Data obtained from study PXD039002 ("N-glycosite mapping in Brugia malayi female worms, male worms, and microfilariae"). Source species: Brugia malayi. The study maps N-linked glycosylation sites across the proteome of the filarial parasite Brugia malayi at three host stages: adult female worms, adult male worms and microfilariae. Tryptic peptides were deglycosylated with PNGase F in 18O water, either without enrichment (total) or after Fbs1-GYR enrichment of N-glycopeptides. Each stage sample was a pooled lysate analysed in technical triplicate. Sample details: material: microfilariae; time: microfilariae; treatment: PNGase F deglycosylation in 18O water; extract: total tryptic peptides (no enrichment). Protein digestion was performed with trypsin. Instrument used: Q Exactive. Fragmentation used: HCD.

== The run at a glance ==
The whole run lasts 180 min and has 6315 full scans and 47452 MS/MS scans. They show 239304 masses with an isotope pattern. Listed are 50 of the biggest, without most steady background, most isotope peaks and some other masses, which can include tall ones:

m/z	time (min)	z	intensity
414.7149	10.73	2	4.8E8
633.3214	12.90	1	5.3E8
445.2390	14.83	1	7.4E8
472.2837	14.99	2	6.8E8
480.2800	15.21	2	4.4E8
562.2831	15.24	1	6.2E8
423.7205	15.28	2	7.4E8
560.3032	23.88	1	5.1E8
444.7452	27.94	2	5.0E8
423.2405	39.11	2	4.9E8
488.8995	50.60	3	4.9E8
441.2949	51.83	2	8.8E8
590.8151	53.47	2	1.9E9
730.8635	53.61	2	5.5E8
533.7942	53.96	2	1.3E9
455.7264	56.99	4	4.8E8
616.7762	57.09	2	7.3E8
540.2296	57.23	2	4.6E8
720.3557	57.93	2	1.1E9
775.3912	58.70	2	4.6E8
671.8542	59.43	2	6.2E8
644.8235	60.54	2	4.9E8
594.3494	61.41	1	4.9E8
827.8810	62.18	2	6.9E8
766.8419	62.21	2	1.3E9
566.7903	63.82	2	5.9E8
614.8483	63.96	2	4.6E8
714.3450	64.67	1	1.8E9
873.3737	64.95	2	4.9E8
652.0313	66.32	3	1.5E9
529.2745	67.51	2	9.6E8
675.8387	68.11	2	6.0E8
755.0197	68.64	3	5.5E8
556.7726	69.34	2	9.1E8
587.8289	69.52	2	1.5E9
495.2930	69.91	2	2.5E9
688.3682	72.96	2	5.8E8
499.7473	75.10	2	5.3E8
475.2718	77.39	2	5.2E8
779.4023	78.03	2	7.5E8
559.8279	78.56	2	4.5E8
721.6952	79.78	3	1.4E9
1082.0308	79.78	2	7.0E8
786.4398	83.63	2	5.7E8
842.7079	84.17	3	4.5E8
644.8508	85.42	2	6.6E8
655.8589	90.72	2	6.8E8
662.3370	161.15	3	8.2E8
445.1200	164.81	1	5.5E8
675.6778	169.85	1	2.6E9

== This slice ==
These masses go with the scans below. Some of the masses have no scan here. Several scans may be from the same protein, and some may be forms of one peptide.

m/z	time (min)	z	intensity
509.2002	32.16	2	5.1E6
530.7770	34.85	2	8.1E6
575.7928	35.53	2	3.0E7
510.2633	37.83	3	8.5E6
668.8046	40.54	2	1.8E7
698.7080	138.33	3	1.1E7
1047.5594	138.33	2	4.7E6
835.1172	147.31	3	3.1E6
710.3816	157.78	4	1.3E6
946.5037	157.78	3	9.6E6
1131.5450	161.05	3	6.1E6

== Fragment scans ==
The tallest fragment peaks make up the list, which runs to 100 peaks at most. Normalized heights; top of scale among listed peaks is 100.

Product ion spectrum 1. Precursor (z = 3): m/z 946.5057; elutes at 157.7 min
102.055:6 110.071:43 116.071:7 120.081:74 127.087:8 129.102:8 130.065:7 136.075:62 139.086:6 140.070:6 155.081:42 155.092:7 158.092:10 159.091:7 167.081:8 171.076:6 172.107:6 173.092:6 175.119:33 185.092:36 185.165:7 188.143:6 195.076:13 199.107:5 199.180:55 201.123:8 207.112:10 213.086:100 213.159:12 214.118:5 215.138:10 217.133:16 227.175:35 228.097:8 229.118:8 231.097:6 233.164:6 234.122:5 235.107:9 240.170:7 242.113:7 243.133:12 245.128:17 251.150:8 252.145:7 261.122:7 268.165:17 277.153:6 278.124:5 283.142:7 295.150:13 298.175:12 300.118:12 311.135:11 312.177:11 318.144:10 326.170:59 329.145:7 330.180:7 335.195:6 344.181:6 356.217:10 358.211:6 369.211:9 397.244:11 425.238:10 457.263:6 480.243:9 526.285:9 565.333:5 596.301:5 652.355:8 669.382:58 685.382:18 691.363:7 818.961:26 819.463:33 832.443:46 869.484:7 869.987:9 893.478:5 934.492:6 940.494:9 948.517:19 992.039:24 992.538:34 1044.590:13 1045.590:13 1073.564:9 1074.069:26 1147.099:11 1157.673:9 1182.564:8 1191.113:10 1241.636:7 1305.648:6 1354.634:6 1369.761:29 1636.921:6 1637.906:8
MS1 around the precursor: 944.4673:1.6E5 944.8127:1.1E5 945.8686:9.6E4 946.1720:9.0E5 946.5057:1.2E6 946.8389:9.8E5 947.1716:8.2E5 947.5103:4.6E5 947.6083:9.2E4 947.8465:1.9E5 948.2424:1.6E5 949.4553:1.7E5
First choice: LLETSFYSGTTPGLPDIVLYPFIHR picked at isotope +1
Est. probability: 0.99
Source protein: Glutathione S-transferase omega (Bm17385, A0A0H5SC56)
Peaks accounted for:
m/z 175.119: y1
m/z 312.177: y2
m/z 669.382: y5
m/z 335.195: y5++
m/z 832.443: y6
m/z 1044.590: y8
m/z 1157.673: y9
m/z 1369.761: y11
m/z 685.382: y11++
m/z 1636.921: y14
m/z 818.961: y14++
m/z 869.484: y15++
m/z 948.517: y17++
m/z 992.039: y18++
m/z 1073.564: y19++
m/z 1147.099: y20++
m/z 1305.648: y23++
m/z 227.175: b2
m/z 356.217: b3
m/z 457.263: b4
m/z 691.363: b6
m/z 1354.634: b13
m/z 158.092: y1-NH3
m/z 295.150: y2-NH3
m/z 652.355: y5-NH3
m/z 526.285: b5-H2O
m/z 1182.564: b11-H2O
m/z 199.180: a2
m/z 940.494: precursor-NH3+++
m/z 127.087: internal PG-CO
m/z 155.081: internal PG
m/z 185.092: internal PD-CO
m/z 185.165: internal IV-CO
m/z 199.107: internal TP
m/z 201.123: internal DI-CO
m/z 207.112: internal SF-CO
m/z 213.086: internal PD
m/z 213.159: internal IV
m/z 215.138: internal LE-CO
m/z 217.133: internal PF-CO
m/z 229.118: internal DI
m/z 231.097: internal ET
m/z 235.107: internal SF
m/z 243.133: internal LE
m/z 245.128: internal PF
m/z 251.150: internal IH
m/z 261.122: internal YP
m/z 268.165: internal PGL
m/z 277.153: internal LY
m/z 283.142: internal FY-CO
m/z 311.135: internal FY
m/z 326.170: internal LPD
m/z 344.181: internal LET
m/z 358.211: internal PFI
m/z 369.211: internal TPGL
m/z 425.238: internal PDIV
m/z 480.243: internal PGLPD
m/z 102.055: immonium E
m/z 110.071: immonium H
m/z 120.081: immonium F
m/z 136.075: immonium Y
m/z 819.463: y14++ isotope
m/z 869.987: y15++ isotope
m/z 992.538: y18++ isotope
m/z 1045.590: y8 isotope
m/z 1074.069: y19++ isotope

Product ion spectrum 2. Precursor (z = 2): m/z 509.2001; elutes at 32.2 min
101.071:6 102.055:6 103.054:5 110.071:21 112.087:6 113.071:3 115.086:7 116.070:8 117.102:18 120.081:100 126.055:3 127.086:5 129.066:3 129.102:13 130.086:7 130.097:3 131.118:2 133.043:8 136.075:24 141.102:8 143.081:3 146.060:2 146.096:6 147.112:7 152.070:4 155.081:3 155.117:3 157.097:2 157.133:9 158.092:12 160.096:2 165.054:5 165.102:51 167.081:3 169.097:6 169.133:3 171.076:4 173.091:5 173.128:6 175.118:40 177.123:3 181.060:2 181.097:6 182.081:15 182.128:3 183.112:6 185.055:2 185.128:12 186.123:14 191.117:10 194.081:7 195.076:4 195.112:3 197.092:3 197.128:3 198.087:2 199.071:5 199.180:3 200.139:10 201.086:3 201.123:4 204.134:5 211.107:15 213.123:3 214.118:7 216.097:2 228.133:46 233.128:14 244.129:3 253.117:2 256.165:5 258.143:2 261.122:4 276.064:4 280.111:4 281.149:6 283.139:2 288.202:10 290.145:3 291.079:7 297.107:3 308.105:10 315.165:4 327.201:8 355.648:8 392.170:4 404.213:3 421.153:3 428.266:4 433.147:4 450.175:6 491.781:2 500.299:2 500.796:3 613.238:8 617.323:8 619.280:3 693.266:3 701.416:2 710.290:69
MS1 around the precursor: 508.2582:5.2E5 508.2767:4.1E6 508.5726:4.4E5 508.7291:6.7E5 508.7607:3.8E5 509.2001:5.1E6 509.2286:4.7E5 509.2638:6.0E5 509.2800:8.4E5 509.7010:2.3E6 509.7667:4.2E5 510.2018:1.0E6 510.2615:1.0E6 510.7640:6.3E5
First choice: FC(+57.02)PYC(+57.02)DR
Est. probability: 0.95
Source protein: Glutathione S-transferase omega (Bm17385, A0A0H5SC56)
Peaks accounted for:
m/z 175.118: y1
m/z 290.145: y2
m/z 450.175: y3
m/z 613.238: y4
m/z 710.290: y5
m/z 355.648: y5++
m/z 308.105: b2
m/z 158.092: y1-NH3
m/z 433.147: y3-NH3
m/z 693.266: y5-NH3
m/z 280.111: a2
m/z 421.153: internal C(+57.02)PY
m/z 112.087: immonium R-NH3
m/z 120.081: immonium F
m/z 133.043: immonium C(cam)
m/z 136.075: immonium Y

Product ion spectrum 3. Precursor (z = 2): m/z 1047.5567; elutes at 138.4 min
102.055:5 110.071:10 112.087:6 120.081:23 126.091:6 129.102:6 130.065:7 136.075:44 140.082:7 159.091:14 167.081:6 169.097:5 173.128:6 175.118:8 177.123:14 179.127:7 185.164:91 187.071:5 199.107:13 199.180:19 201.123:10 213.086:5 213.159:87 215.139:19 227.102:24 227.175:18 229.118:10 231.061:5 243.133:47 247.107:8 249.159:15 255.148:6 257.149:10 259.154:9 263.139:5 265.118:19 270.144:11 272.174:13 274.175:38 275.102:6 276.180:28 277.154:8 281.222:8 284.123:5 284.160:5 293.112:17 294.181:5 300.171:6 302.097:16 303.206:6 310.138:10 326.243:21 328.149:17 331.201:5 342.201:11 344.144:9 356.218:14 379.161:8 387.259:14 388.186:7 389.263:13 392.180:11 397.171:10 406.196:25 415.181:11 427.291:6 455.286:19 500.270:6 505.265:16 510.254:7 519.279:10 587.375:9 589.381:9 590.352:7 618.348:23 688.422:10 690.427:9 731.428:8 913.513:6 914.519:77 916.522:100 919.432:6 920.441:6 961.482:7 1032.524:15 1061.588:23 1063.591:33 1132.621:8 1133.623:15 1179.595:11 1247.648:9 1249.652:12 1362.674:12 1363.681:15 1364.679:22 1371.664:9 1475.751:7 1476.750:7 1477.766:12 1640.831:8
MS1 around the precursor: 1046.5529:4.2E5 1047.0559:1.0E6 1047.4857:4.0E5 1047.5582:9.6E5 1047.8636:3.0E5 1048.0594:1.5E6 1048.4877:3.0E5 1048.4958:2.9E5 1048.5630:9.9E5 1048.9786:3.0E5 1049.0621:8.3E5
First choice: VIIEYLDDAFPETSILPR picked at isotope +3
Est. probability: 0.99
Source protein: Glutathione S-transferase omega (Bm17385, A0A0H5SC56)
Peaks accounted for:
m/z 175.118: y1
m/z 272.174: y2
m/z 213.159: b2
m/z 326.243: b3
m/z 455.286: b4
m/z 618.348: b5
m/z 731.428: b6
m/z 961.482: b8
m/z 1032.524: b9
m/z 1179.595: b10
m/z 255.148: y2-NH3
m/z 185.164: a2
m/z 427.291: a4
m/z 590.352: a5
m/z 302.097: internal DDA
m/z 310.138: internal PET-H2O
m/z 328.149: internal PET
m/z 344.144: internal LDD
m/z 356.218: internal IIE
m/z 388.186: internal IEY-H2O
m/z 392.180: internal YLD
m/z 406.196: internal IEY
m/z 415.181: internal LDDA
m/z 519.279: internal IIEY
m/z 102.055: immonium E
m/z 112.087: immonium R-NH3
m/z 120.081: immonium F
m/z 136.075: immonium Y

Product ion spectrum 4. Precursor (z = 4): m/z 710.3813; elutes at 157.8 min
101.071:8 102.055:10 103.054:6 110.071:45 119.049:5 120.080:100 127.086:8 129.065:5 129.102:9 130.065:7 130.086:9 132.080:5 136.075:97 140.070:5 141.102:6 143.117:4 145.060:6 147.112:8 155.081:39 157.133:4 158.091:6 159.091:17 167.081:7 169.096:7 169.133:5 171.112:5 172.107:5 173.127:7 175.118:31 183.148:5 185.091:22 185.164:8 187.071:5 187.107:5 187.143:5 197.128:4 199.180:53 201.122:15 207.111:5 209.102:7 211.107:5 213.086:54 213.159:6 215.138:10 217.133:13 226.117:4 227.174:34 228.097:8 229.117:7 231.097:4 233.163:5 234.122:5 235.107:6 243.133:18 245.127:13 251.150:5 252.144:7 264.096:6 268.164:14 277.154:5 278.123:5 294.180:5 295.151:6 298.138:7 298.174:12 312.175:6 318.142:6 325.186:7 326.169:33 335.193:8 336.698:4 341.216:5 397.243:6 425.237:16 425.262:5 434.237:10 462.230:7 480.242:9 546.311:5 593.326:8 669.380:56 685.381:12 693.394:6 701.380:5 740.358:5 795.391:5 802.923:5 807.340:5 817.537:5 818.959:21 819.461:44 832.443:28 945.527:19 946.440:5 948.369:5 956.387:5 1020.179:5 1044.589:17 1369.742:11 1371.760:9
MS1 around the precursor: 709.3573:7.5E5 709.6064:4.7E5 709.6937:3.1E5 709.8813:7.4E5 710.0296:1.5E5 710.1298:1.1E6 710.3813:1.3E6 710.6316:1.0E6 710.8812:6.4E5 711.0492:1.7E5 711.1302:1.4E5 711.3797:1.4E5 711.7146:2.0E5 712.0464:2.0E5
First choice: LLETSFYSGTTPGLPDIVLYPFIHR picked at isotope +2
Est. probability: 0.90
Source protein: Glutathione S-transferase omega (Bm17385, A0A0H5SC56)
Peaks accounted for:
m/z 175.118: y1
m/z 312.175: y2
m/z 425.262: y3
m/z 669.380: y5
m/z 335.193: y5++
m/z 832.443: y6
m/z 945.527: y7
m/z 1044.589: y8
m/z 1369.742: y11
m/z 685.381: y11++
m/z 818.959: y14++
m/z 546.311: y14+++
m/z 227.174: b2
m/z 158.091: y1-NH3
m/z 295.151: y2-NH3
m/z 199.180: a2
m/z 127.086: internal PG-CO
m/z 143.117: internal GL-CO
m/z 145.060: internal SG
m/z 155.081: internal PG
m/z 171.112: internal GL
m/z 185.091: internal PD-CO
m/z 185.164: internal IV-CO
m/z 201.122: internal DI-CO
m/z 207.111: internal SF-CO
m/z 213.086: internal PD
m/z 213.159: internal IV
m/z 215.138: internal LE-CO
m/z 217.133: internal PF-CO
m/z 229.117: internal DI
m/z 231.097: internal ET
m/z 235.107: internal SF
m/z 243.133: internal LE
m/z 245.127: internal PF
m/z 251.150: internal IH
m/z 268.164: internal PGL
m/z 277.154: internal LY
m/z 326.169: internal LPD
m/z 425.237: internal PDIV
m/z 480.242: internal PGLPD
m/z 593.326: internal PGLPDI
m/z 701.380: internal PDIVLY
m/z 102.055: immonium E
m/z 110.071: immonium H
m/z 120.080: immonium F
m/z 136.075: immonium Y
m/z 819.461: y14++ isotope

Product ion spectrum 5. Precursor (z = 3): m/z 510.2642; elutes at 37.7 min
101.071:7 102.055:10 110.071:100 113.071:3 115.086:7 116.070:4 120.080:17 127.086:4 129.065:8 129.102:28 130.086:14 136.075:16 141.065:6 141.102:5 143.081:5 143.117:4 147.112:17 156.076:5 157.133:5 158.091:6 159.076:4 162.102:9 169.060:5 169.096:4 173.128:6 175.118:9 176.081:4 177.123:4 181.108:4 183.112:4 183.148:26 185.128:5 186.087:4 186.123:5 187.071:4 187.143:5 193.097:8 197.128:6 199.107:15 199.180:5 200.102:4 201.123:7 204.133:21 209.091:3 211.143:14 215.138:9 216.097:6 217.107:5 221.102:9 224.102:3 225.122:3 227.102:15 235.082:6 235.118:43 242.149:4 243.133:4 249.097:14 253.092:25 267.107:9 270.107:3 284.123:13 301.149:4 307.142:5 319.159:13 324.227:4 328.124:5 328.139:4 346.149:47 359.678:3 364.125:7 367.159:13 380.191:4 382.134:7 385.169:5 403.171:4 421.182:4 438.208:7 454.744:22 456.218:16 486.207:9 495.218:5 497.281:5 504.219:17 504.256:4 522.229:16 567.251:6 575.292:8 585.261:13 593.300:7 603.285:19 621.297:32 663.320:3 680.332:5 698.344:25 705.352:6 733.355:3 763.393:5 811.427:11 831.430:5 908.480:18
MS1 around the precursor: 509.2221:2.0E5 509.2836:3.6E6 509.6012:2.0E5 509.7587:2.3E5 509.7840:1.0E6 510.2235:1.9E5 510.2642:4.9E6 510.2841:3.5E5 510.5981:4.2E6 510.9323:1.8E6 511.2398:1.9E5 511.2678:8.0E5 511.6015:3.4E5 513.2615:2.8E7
First choice: HPEGTVPLLEHDGK
Est. probability: 0.99
Source protein: Glutathione S-transferase omega (Bm17385, A0A0H5SC56)
Peaks accounted for:
m/z 147.112: y1
m/z 204.133: y2
m/z 319.159: y3
m/z 456.218: y4
m/z 585.261: y5
m/z 698.344: y6
m/z 811.427: y7
m/z 908.480: y8
m/z 454.744: y8++
m/z 235.118: b2
m/z 421.182: b4
m/z 522.229: b5
m/z 621.297: b6
m/z 359.678: b7++
m/z 831.430: b8
m/z 663.320: b12++
m/z 129.102: y1-H2O
m/z 130.086: y1-NH3
m/z 186.123: y2-H2O
m/z 301.149: y3-H2O
m/z 438.208: y4-H2O
m/z 567.251: y5-H2O
m/z 680.332: y6-H2O
m/z 217.107: b2-H2O
m/z 346.149: b3-H2O
m/z 403.171: b4-H2O
m/z 504.219: b5-H2O
m/z 603.285: b6-H2O
m/z 593.300: a6
m/z 504.256: precursor-H2O+++
m/z 141.065: internal GT-H2O
m/z 159.076: internal GT
m/z 169.060: internal EG-H2O
m/z 173.128: internal TV-CO
m/z 183.112: internal TV-H2O
m/z 183.148: internal PL-CO
m/z 187.071: internal EG
m/z 197.128: internal VP
m/z 199.107: internal PE-CO
m/z 201.123: internal TV
m/z 209.091: internal PE-H2O
m/z 211.143: internal PL
m/z 215.138: internal LE-CO
m/z 225.122: internal LE-H2O
m/z 227.102: internal PE
m/z 243.133: internal LE
m/z 249.097: internal EH-H2O
m/z 253.092: internal HD
m/z 267.107: internal EH
m/z 284.123: internal PEG
m/z 324.227: internal PLL
m/z 364.125: internal EHD-H2O
m/z 380.191: internal LEH
m/z 382.134: internal EHD
m/z 385.169: internal PEGT
m/z 495.218: internal LEHD
m/z 705.352: internal PLLEHD
m/z 102.055: immonium E
m/z 110.071: immonium H

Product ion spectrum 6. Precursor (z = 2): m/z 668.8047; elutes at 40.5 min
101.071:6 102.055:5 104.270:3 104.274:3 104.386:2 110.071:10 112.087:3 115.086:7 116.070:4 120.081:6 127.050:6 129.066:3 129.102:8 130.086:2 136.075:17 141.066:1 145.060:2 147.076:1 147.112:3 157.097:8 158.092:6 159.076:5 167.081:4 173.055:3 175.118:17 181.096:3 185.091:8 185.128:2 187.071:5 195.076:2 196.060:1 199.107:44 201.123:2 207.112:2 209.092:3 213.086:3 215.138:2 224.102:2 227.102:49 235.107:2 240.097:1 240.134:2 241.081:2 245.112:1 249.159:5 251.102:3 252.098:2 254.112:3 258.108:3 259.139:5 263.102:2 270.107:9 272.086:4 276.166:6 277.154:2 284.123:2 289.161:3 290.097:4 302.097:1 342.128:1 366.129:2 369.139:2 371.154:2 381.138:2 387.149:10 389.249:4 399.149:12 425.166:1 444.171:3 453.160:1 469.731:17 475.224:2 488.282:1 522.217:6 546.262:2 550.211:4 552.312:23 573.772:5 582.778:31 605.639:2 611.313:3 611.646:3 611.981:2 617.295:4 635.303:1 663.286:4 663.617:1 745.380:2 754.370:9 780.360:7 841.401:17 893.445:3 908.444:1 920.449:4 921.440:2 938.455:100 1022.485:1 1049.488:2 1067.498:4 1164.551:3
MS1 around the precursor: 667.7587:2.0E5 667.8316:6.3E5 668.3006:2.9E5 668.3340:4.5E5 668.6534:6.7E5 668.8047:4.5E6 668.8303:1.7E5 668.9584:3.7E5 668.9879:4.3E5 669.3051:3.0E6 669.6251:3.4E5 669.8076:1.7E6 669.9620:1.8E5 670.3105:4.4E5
First choice: GDPEPSSDYITR
Est. probability: 0.99
Source protein: Glutathione S-transferase omega (Bm17385, A0A0H5SC56)
Peaks accounted for:
m/z 175.118: y1
m/z 276.166: y2
m/z 389.249: y3
m/z 552.312: y4
m/z 754.370: y6
m/z 841.401: y7
m/z 938.455: y8
m/z 469.731: y8++
m/z 1067.498: y9
m/z 1164.551: y10
m/z 582.778: y10++
m/z 173.055: b2
m/z 270.107: b3
m/z 399.149: b4
m/z 158.092: y1-NH3
m/z 259.139: y2-NH3
m/z 920.449: y8-H2O
m/z 1049.488: y9-H2O
m/z 573.772: y10-H2O++
m/z 252.098: b3-H2O
m/z 381.138: b4-H2O
m/z 145.060: a2
m/z 371.154: a4
m/z 157.097: internal PS-CO
m/z 167.081: internal PS-H2O
m/z 185.091: internal PS
m/z 199.107: internal PE-CO
m/z 209.092: internal PE-H2O
m/z 213.086: internal DP
m/z 215.138: internal IT
m/z 227.102: internal PE
m/z 249.159: internal YI-CO
m/z 272.086: internal SSD-H2O
m/z 277.154: internal YI
m/z 290.097: internal SSD
m/z 342.128: internal DPE
m/z 366.129: internal SDY
m/z 387.149: internal PSSD
m/z 453.160: internal SSDY
m/z 550.211: internal PSSDY
m/z 102.055: immonium E
m/z 112.087: immonium R-NH3
m/z 136.075: immonium Y

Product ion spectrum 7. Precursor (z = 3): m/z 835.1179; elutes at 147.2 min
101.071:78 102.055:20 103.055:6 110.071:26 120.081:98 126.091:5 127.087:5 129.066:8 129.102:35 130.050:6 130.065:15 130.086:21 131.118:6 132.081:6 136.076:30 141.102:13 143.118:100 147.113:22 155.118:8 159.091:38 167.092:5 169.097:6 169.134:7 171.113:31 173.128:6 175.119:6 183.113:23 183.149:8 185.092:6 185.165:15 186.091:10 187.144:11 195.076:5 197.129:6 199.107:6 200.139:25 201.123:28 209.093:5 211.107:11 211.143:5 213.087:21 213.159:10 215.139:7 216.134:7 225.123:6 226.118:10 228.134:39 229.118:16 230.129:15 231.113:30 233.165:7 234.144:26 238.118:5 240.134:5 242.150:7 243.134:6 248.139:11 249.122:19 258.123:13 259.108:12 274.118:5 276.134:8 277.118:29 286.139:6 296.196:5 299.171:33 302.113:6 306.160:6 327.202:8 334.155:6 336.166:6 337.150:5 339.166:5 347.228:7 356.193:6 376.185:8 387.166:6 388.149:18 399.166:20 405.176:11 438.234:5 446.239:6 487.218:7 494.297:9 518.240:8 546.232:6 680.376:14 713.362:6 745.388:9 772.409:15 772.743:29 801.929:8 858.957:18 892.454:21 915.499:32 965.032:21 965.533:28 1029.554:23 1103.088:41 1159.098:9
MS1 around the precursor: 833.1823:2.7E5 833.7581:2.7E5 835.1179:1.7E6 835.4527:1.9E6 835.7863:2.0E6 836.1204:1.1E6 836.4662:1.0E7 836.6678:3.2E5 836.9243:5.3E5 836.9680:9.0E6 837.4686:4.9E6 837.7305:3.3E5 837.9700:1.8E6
First choice: GIQFEVLNINLQNKPDWFLSK
Est. probability: 0.99
Source protein: Glutathione S-transferase omega (Bm17385, A0A0H5SC56)
Peaks accounted for:
m/z 147.113: y1
m/z 234.144: y2
m/z 347.228: y3
m/z 494.297: y4
m/z 680.376: y5
m/z 892.454: y7
m/z 745.388: y12++
m/z 801.929: y13++
m/z 858.957: y14++
m/z 915.499: y15++
m/z 965.032: y16++
m/z 1029.554: y17++
m/z 1103.088: y18++
m/z 171.113: b2
m/z 299.171: b3
m/z 446.239: b4
m/z 129.102: y1-H2O
m/z 130.086: y1-NH3
m/z 216.134: y2-H2O
m/z 143.118: a2
m/z 327.202: internal VLN
m/z 356.193: internal NLQ
m/z 376.185: internal FEV
m/z 387.166: internal QFE-H2O
m/z 399.166: internal PDW
m/z 405.176: internal QFE
m/z 546.232: internal PDWF
m/z 101.071: immonium Q
m/z 102.055: immonium E
m/z 120.081: immonium F
m/z 159.091: immonium W
m/z 965.533: y16++ isotope

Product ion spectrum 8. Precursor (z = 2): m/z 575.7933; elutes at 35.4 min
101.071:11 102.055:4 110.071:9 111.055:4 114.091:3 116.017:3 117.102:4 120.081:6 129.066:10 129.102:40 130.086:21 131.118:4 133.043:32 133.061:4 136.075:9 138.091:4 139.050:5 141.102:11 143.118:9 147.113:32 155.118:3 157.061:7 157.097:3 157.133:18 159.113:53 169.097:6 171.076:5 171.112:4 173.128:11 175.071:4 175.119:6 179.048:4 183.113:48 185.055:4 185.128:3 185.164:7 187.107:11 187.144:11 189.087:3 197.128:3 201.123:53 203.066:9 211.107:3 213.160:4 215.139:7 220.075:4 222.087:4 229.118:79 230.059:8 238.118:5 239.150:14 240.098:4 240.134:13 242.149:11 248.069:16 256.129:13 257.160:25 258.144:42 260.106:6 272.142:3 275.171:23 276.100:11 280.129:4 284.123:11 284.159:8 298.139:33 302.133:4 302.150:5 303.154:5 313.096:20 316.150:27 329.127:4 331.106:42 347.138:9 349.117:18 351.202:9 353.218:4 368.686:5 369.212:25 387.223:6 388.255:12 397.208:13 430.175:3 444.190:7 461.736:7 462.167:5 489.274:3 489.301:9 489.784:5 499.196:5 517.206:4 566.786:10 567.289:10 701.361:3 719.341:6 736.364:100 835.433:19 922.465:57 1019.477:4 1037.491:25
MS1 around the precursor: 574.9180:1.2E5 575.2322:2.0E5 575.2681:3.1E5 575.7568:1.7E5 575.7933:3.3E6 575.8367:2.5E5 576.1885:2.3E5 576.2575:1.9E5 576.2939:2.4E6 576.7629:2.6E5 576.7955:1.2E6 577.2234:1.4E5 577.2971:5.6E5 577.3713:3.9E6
First choice: LDSVC(+57.02)STIQK
Est. probability: 0.99
Source protein: Glutathione S-transferase omega (Bm17385, A0A0H5SC56)
Peaks accounted for:
m/z 147.113: y1
m/z 275.171: y2
m/z 388.255: y3
m/z 489.301: y4
m/z 736.364: y6
m/z 368.686: y6++
m/z 835.433: y7
m/z 922.465: y8
m/z 461.736: y8++
m/z 1037.491: y9
m/z 229.118: b2
m/z 316.150: b3
m/z 129.102: y1-H2O
m/z 130.086: y1-NH3
m/z 257.160: y2-H2O
m/z 258.144: y2-NH3
m/z 719.341: y6-NH3
m/z 1019.477: y9-H2O
m/z 211.107: b2-H2O
m/z 298.139: b3-H2O
m/z 397.208: b4-H2O
m/z 201.123: a2
m/z 566.786: precursor-H2O++
m/z 159.113: internal SV-CO
m/z 169.097: internal SV-H2O
m/z 171.076: internal ST-H2O
m/z 175.071: internal DS-CO
m/z 185.055: internal DS-H2O
m/z 187.107: internal SV
m/z 187.144: internal TI-CO
m/z 189.087: internal ST
m/z 197.128: internal TI-H2O
m/z 203.066: internal DS
m/z 215.139: internal TI
m/z 220.075: internal C(+57.02)S-CO
m/z 230.059: internal C(+57.02)S-H2O
m/z 242.149: internal IQ
m/z 248.069: internal C(+57.02)S
m/z 260.106: internal VC(+57.02)
m/z 284.123: internal DSV-H2O
m/z 302.133: internal DSV
m/z 329.127: internal SVC(+57.02)-H2O
m/z 331.106: internal C(+57.02)ST-H2O
m/z 347.138: internal SVC(+57.02)
m/z 349.117: internal C(+57.02)ST
m/z 462.167: internal DSVC(+57.02)
m/z 101.071: immonium Q
m/z 133.043: immonium C(cam)
m/z 567.289: precursor-H2O++ isotope

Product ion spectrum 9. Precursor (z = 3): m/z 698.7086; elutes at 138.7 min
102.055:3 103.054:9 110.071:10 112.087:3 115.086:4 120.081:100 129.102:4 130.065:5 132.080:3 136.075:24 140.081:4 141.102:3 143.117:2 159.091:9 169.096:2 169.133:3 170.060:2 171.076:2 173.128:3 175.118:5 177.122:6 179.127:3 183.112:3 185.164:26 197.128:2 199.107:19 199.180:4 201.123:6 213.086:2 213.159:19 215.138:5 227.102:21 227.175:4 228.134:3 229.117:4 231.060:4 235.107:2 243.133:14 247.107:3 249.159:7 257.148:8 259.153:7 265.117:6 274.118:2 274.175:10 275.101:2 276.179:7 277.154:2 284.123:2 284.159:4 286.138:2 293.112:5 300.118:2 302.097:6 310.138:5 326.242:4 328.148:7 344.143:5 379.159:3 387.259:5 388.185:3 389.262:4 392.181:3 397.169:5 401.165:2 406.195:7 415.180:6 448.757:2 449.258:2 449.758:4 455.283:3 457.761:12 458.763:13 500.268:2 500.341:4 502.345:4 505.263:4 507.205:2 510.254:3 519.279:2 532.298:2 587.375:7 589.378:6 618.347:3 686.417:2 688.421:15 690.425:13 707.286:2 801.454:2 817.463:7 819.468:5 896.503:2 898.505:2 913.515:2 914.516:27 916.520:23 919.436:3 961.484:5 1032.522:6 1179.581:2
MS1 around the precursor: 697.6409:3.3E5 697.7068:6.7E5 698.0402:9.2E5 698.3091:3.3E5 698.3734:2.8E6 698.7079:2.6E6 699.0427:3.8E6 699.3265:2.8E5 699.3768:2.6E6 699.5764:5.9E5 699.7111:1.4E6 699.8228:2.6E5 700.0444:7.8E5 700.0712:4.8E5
First choice: VIIEYLDDAFPETSILPR picked at isotope +3
Est. probability: 0.65
Source protein: Glutathione S-transferase omega (Bm17385, A0A0H5SC56), if the peptide is right
Peaks accounted for:
m/z 175.118: y1
m/z 686.417: y6
m/z 213.159: b2
m/z 326.242: b3
m/z 455.283: b4
m/z 618.347: b5
m/z 961.484: b8
m/z 1032.522: b9
m/z 1179.581: b10
m/z 185.164: a2
m/z 302.097: internal DDA
m/z 310.138: internal PET-H2O
m/z 328.148: internal PET
m/z 344.143: internal LDD
m/z 388.185: internal IEY-H2O
m/z 392.181: internal YLD
m/z 406.195: internal IEY
m/z 415.180: internal LDDA
m/z 507.205: internal YLDD
m/z 519.279: internal IIEY
m/z 102.055: immonium E
m/z 112.087: immonium R-NH3
m/z 120.081: immonium F
m/z 136.075: immonium Y

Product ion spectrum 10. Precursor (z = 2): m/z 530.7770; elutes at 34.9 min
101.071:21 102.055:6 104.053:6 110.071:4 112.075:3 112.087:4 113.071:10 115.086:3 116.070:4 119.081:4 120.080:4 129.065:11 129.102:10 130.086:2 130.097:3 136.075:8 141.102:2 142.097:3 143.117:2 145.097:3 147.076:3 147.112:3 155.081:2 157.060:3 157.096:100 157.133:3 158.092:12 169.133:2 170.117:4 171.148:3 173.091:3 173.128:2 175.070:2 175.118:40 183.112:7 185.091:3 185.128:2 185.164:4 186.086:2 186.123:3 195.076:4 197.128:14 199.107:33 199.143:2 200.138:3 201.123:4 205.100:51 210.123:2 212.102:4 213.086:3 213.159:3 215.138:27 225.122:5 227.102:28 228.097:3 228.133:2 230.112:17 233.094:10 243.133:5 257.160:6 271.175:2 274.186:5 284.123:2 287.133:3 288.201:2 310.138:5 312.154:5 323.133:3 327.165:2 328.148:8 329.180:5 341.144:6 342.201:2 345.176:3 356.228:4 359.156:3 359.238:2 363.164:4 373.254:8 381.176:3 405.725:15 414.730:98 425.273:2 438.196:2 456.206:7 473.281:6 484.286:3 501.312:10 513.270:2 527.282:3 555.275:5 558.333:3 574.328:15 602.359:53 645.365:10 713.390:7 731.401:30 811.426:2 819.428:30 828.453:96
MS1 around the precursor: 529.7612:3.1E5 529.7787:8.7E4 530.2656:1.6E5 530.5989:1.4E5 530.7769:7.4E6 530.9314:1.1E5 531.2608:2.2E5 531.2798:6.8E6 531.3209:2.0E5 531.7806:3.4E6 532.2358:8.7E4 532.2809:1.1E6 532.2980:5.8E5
First choice: TMPETQVVR
Est. probability: 0.99
Source protein: Glutathione S-transferase omega (Bm17385, A0A0H5SC56)
Peaks accounted for:
m/z 175.118: y1
m/z 274.186: y2
m/z 373.254: y3
m/z 501.312: y4
m/z 602.359: y5
m/z 731.401: y6
m/z 828.453: y7
m/z 414.730: y7++
m/z 233.094: b2
m/z 158.092: y1-NH3
m/z 257.160: y2-NH3
m/z 356.228: y3-NH3
m/z 484.286: y4-NH3
m/z 713.390: y6-H2O
m/z 811.426: y7-NH3
m/z 405.725: y7-H2O++
m/z 205.100: a2
m/z 171.148: internal VV-CO
m/z 199.107: internal PE-CO
m/z 199.143: internal VV
m/z 200.138: internal QV-CO
m/z 212.102: internal TQ-H2O
m/z 227.102: internal PE
m/z 228.133: internal QV
m/z 230.112: internal TQ
m/z 310.138: internal PET-H2O
m/z 328.148: internal PET
m/z 329.180: internal TQV
m/z 341.144: internal ETQ-H2O
m/z 359.156: internal ETQ
m/z 456.206: internal PETQ
m/z 555.275: internal PETQV
m/z 101.071: immonium Q
m/z 102.055: immonium E
m/z 104.053: immonium M
m/z 112.087: immonium R-NH3

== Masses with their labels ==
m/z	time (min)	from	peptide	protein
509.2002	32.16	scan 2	FC(+57.02)PYC(+57.02)DR	Glutathione S-transferase omega (A0A0H5SC56)
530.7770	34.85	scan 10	TMPETQVVR	Glutathione S-transferase omega (A0A0H5SC56)
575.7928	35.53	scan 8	LDSVC(+57.02)STIQK	Glutathione S-transferase omega (A0A0H5SC56)
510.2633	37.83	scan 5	HPEGTVPLLEHDGK	Glutathione S-transferase omega (A0A0H5SC56)
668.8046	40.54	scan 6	GDPEPSSDYITR	Glutathione S-transferase omega (A0A0H5SC56)
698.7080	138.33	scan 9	VIIEYLDDAFPETSILPR picked at isotope +3 (uncertain)	Glutathione S-transferase omega (A0A0H5SC56), if the peptide is right
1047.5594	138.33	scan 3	VIIEYLDDAFPETSILPR picked at isotope +3	Glutathione S-transferase omega (A0A0H5SC56)
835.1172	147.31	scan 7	GIQFEVLNINLQNKPDWFLSK	Glutathione S-transferase omega (A0A0H5SC56)
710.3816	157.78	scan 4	LLETSFYSGTTPGLPDIVLYPFIHR picked at isotope +2	Glutathione S-transferase omega (A0A0H5SC56)
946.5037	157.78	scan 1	LLETSFYSGTTPGLPDIVLYPFIHR picked at isotope +1	Glutathione S-transferase omega (A0A0H5SC56)
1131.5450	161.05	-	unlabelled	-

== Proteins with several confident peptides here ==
- Scans 1, 2, 3, 4, 5, 6, 7, 8 and 10: 8 peptides of Glutathione S-transferase omega (Bm17385, A0A0H5SC56). These scans cover residues 34-45, 51-57, 66-100, 107-124, 139-148, 172-196 and 229-237 of its 284 residues. Scan 9 may belong here too.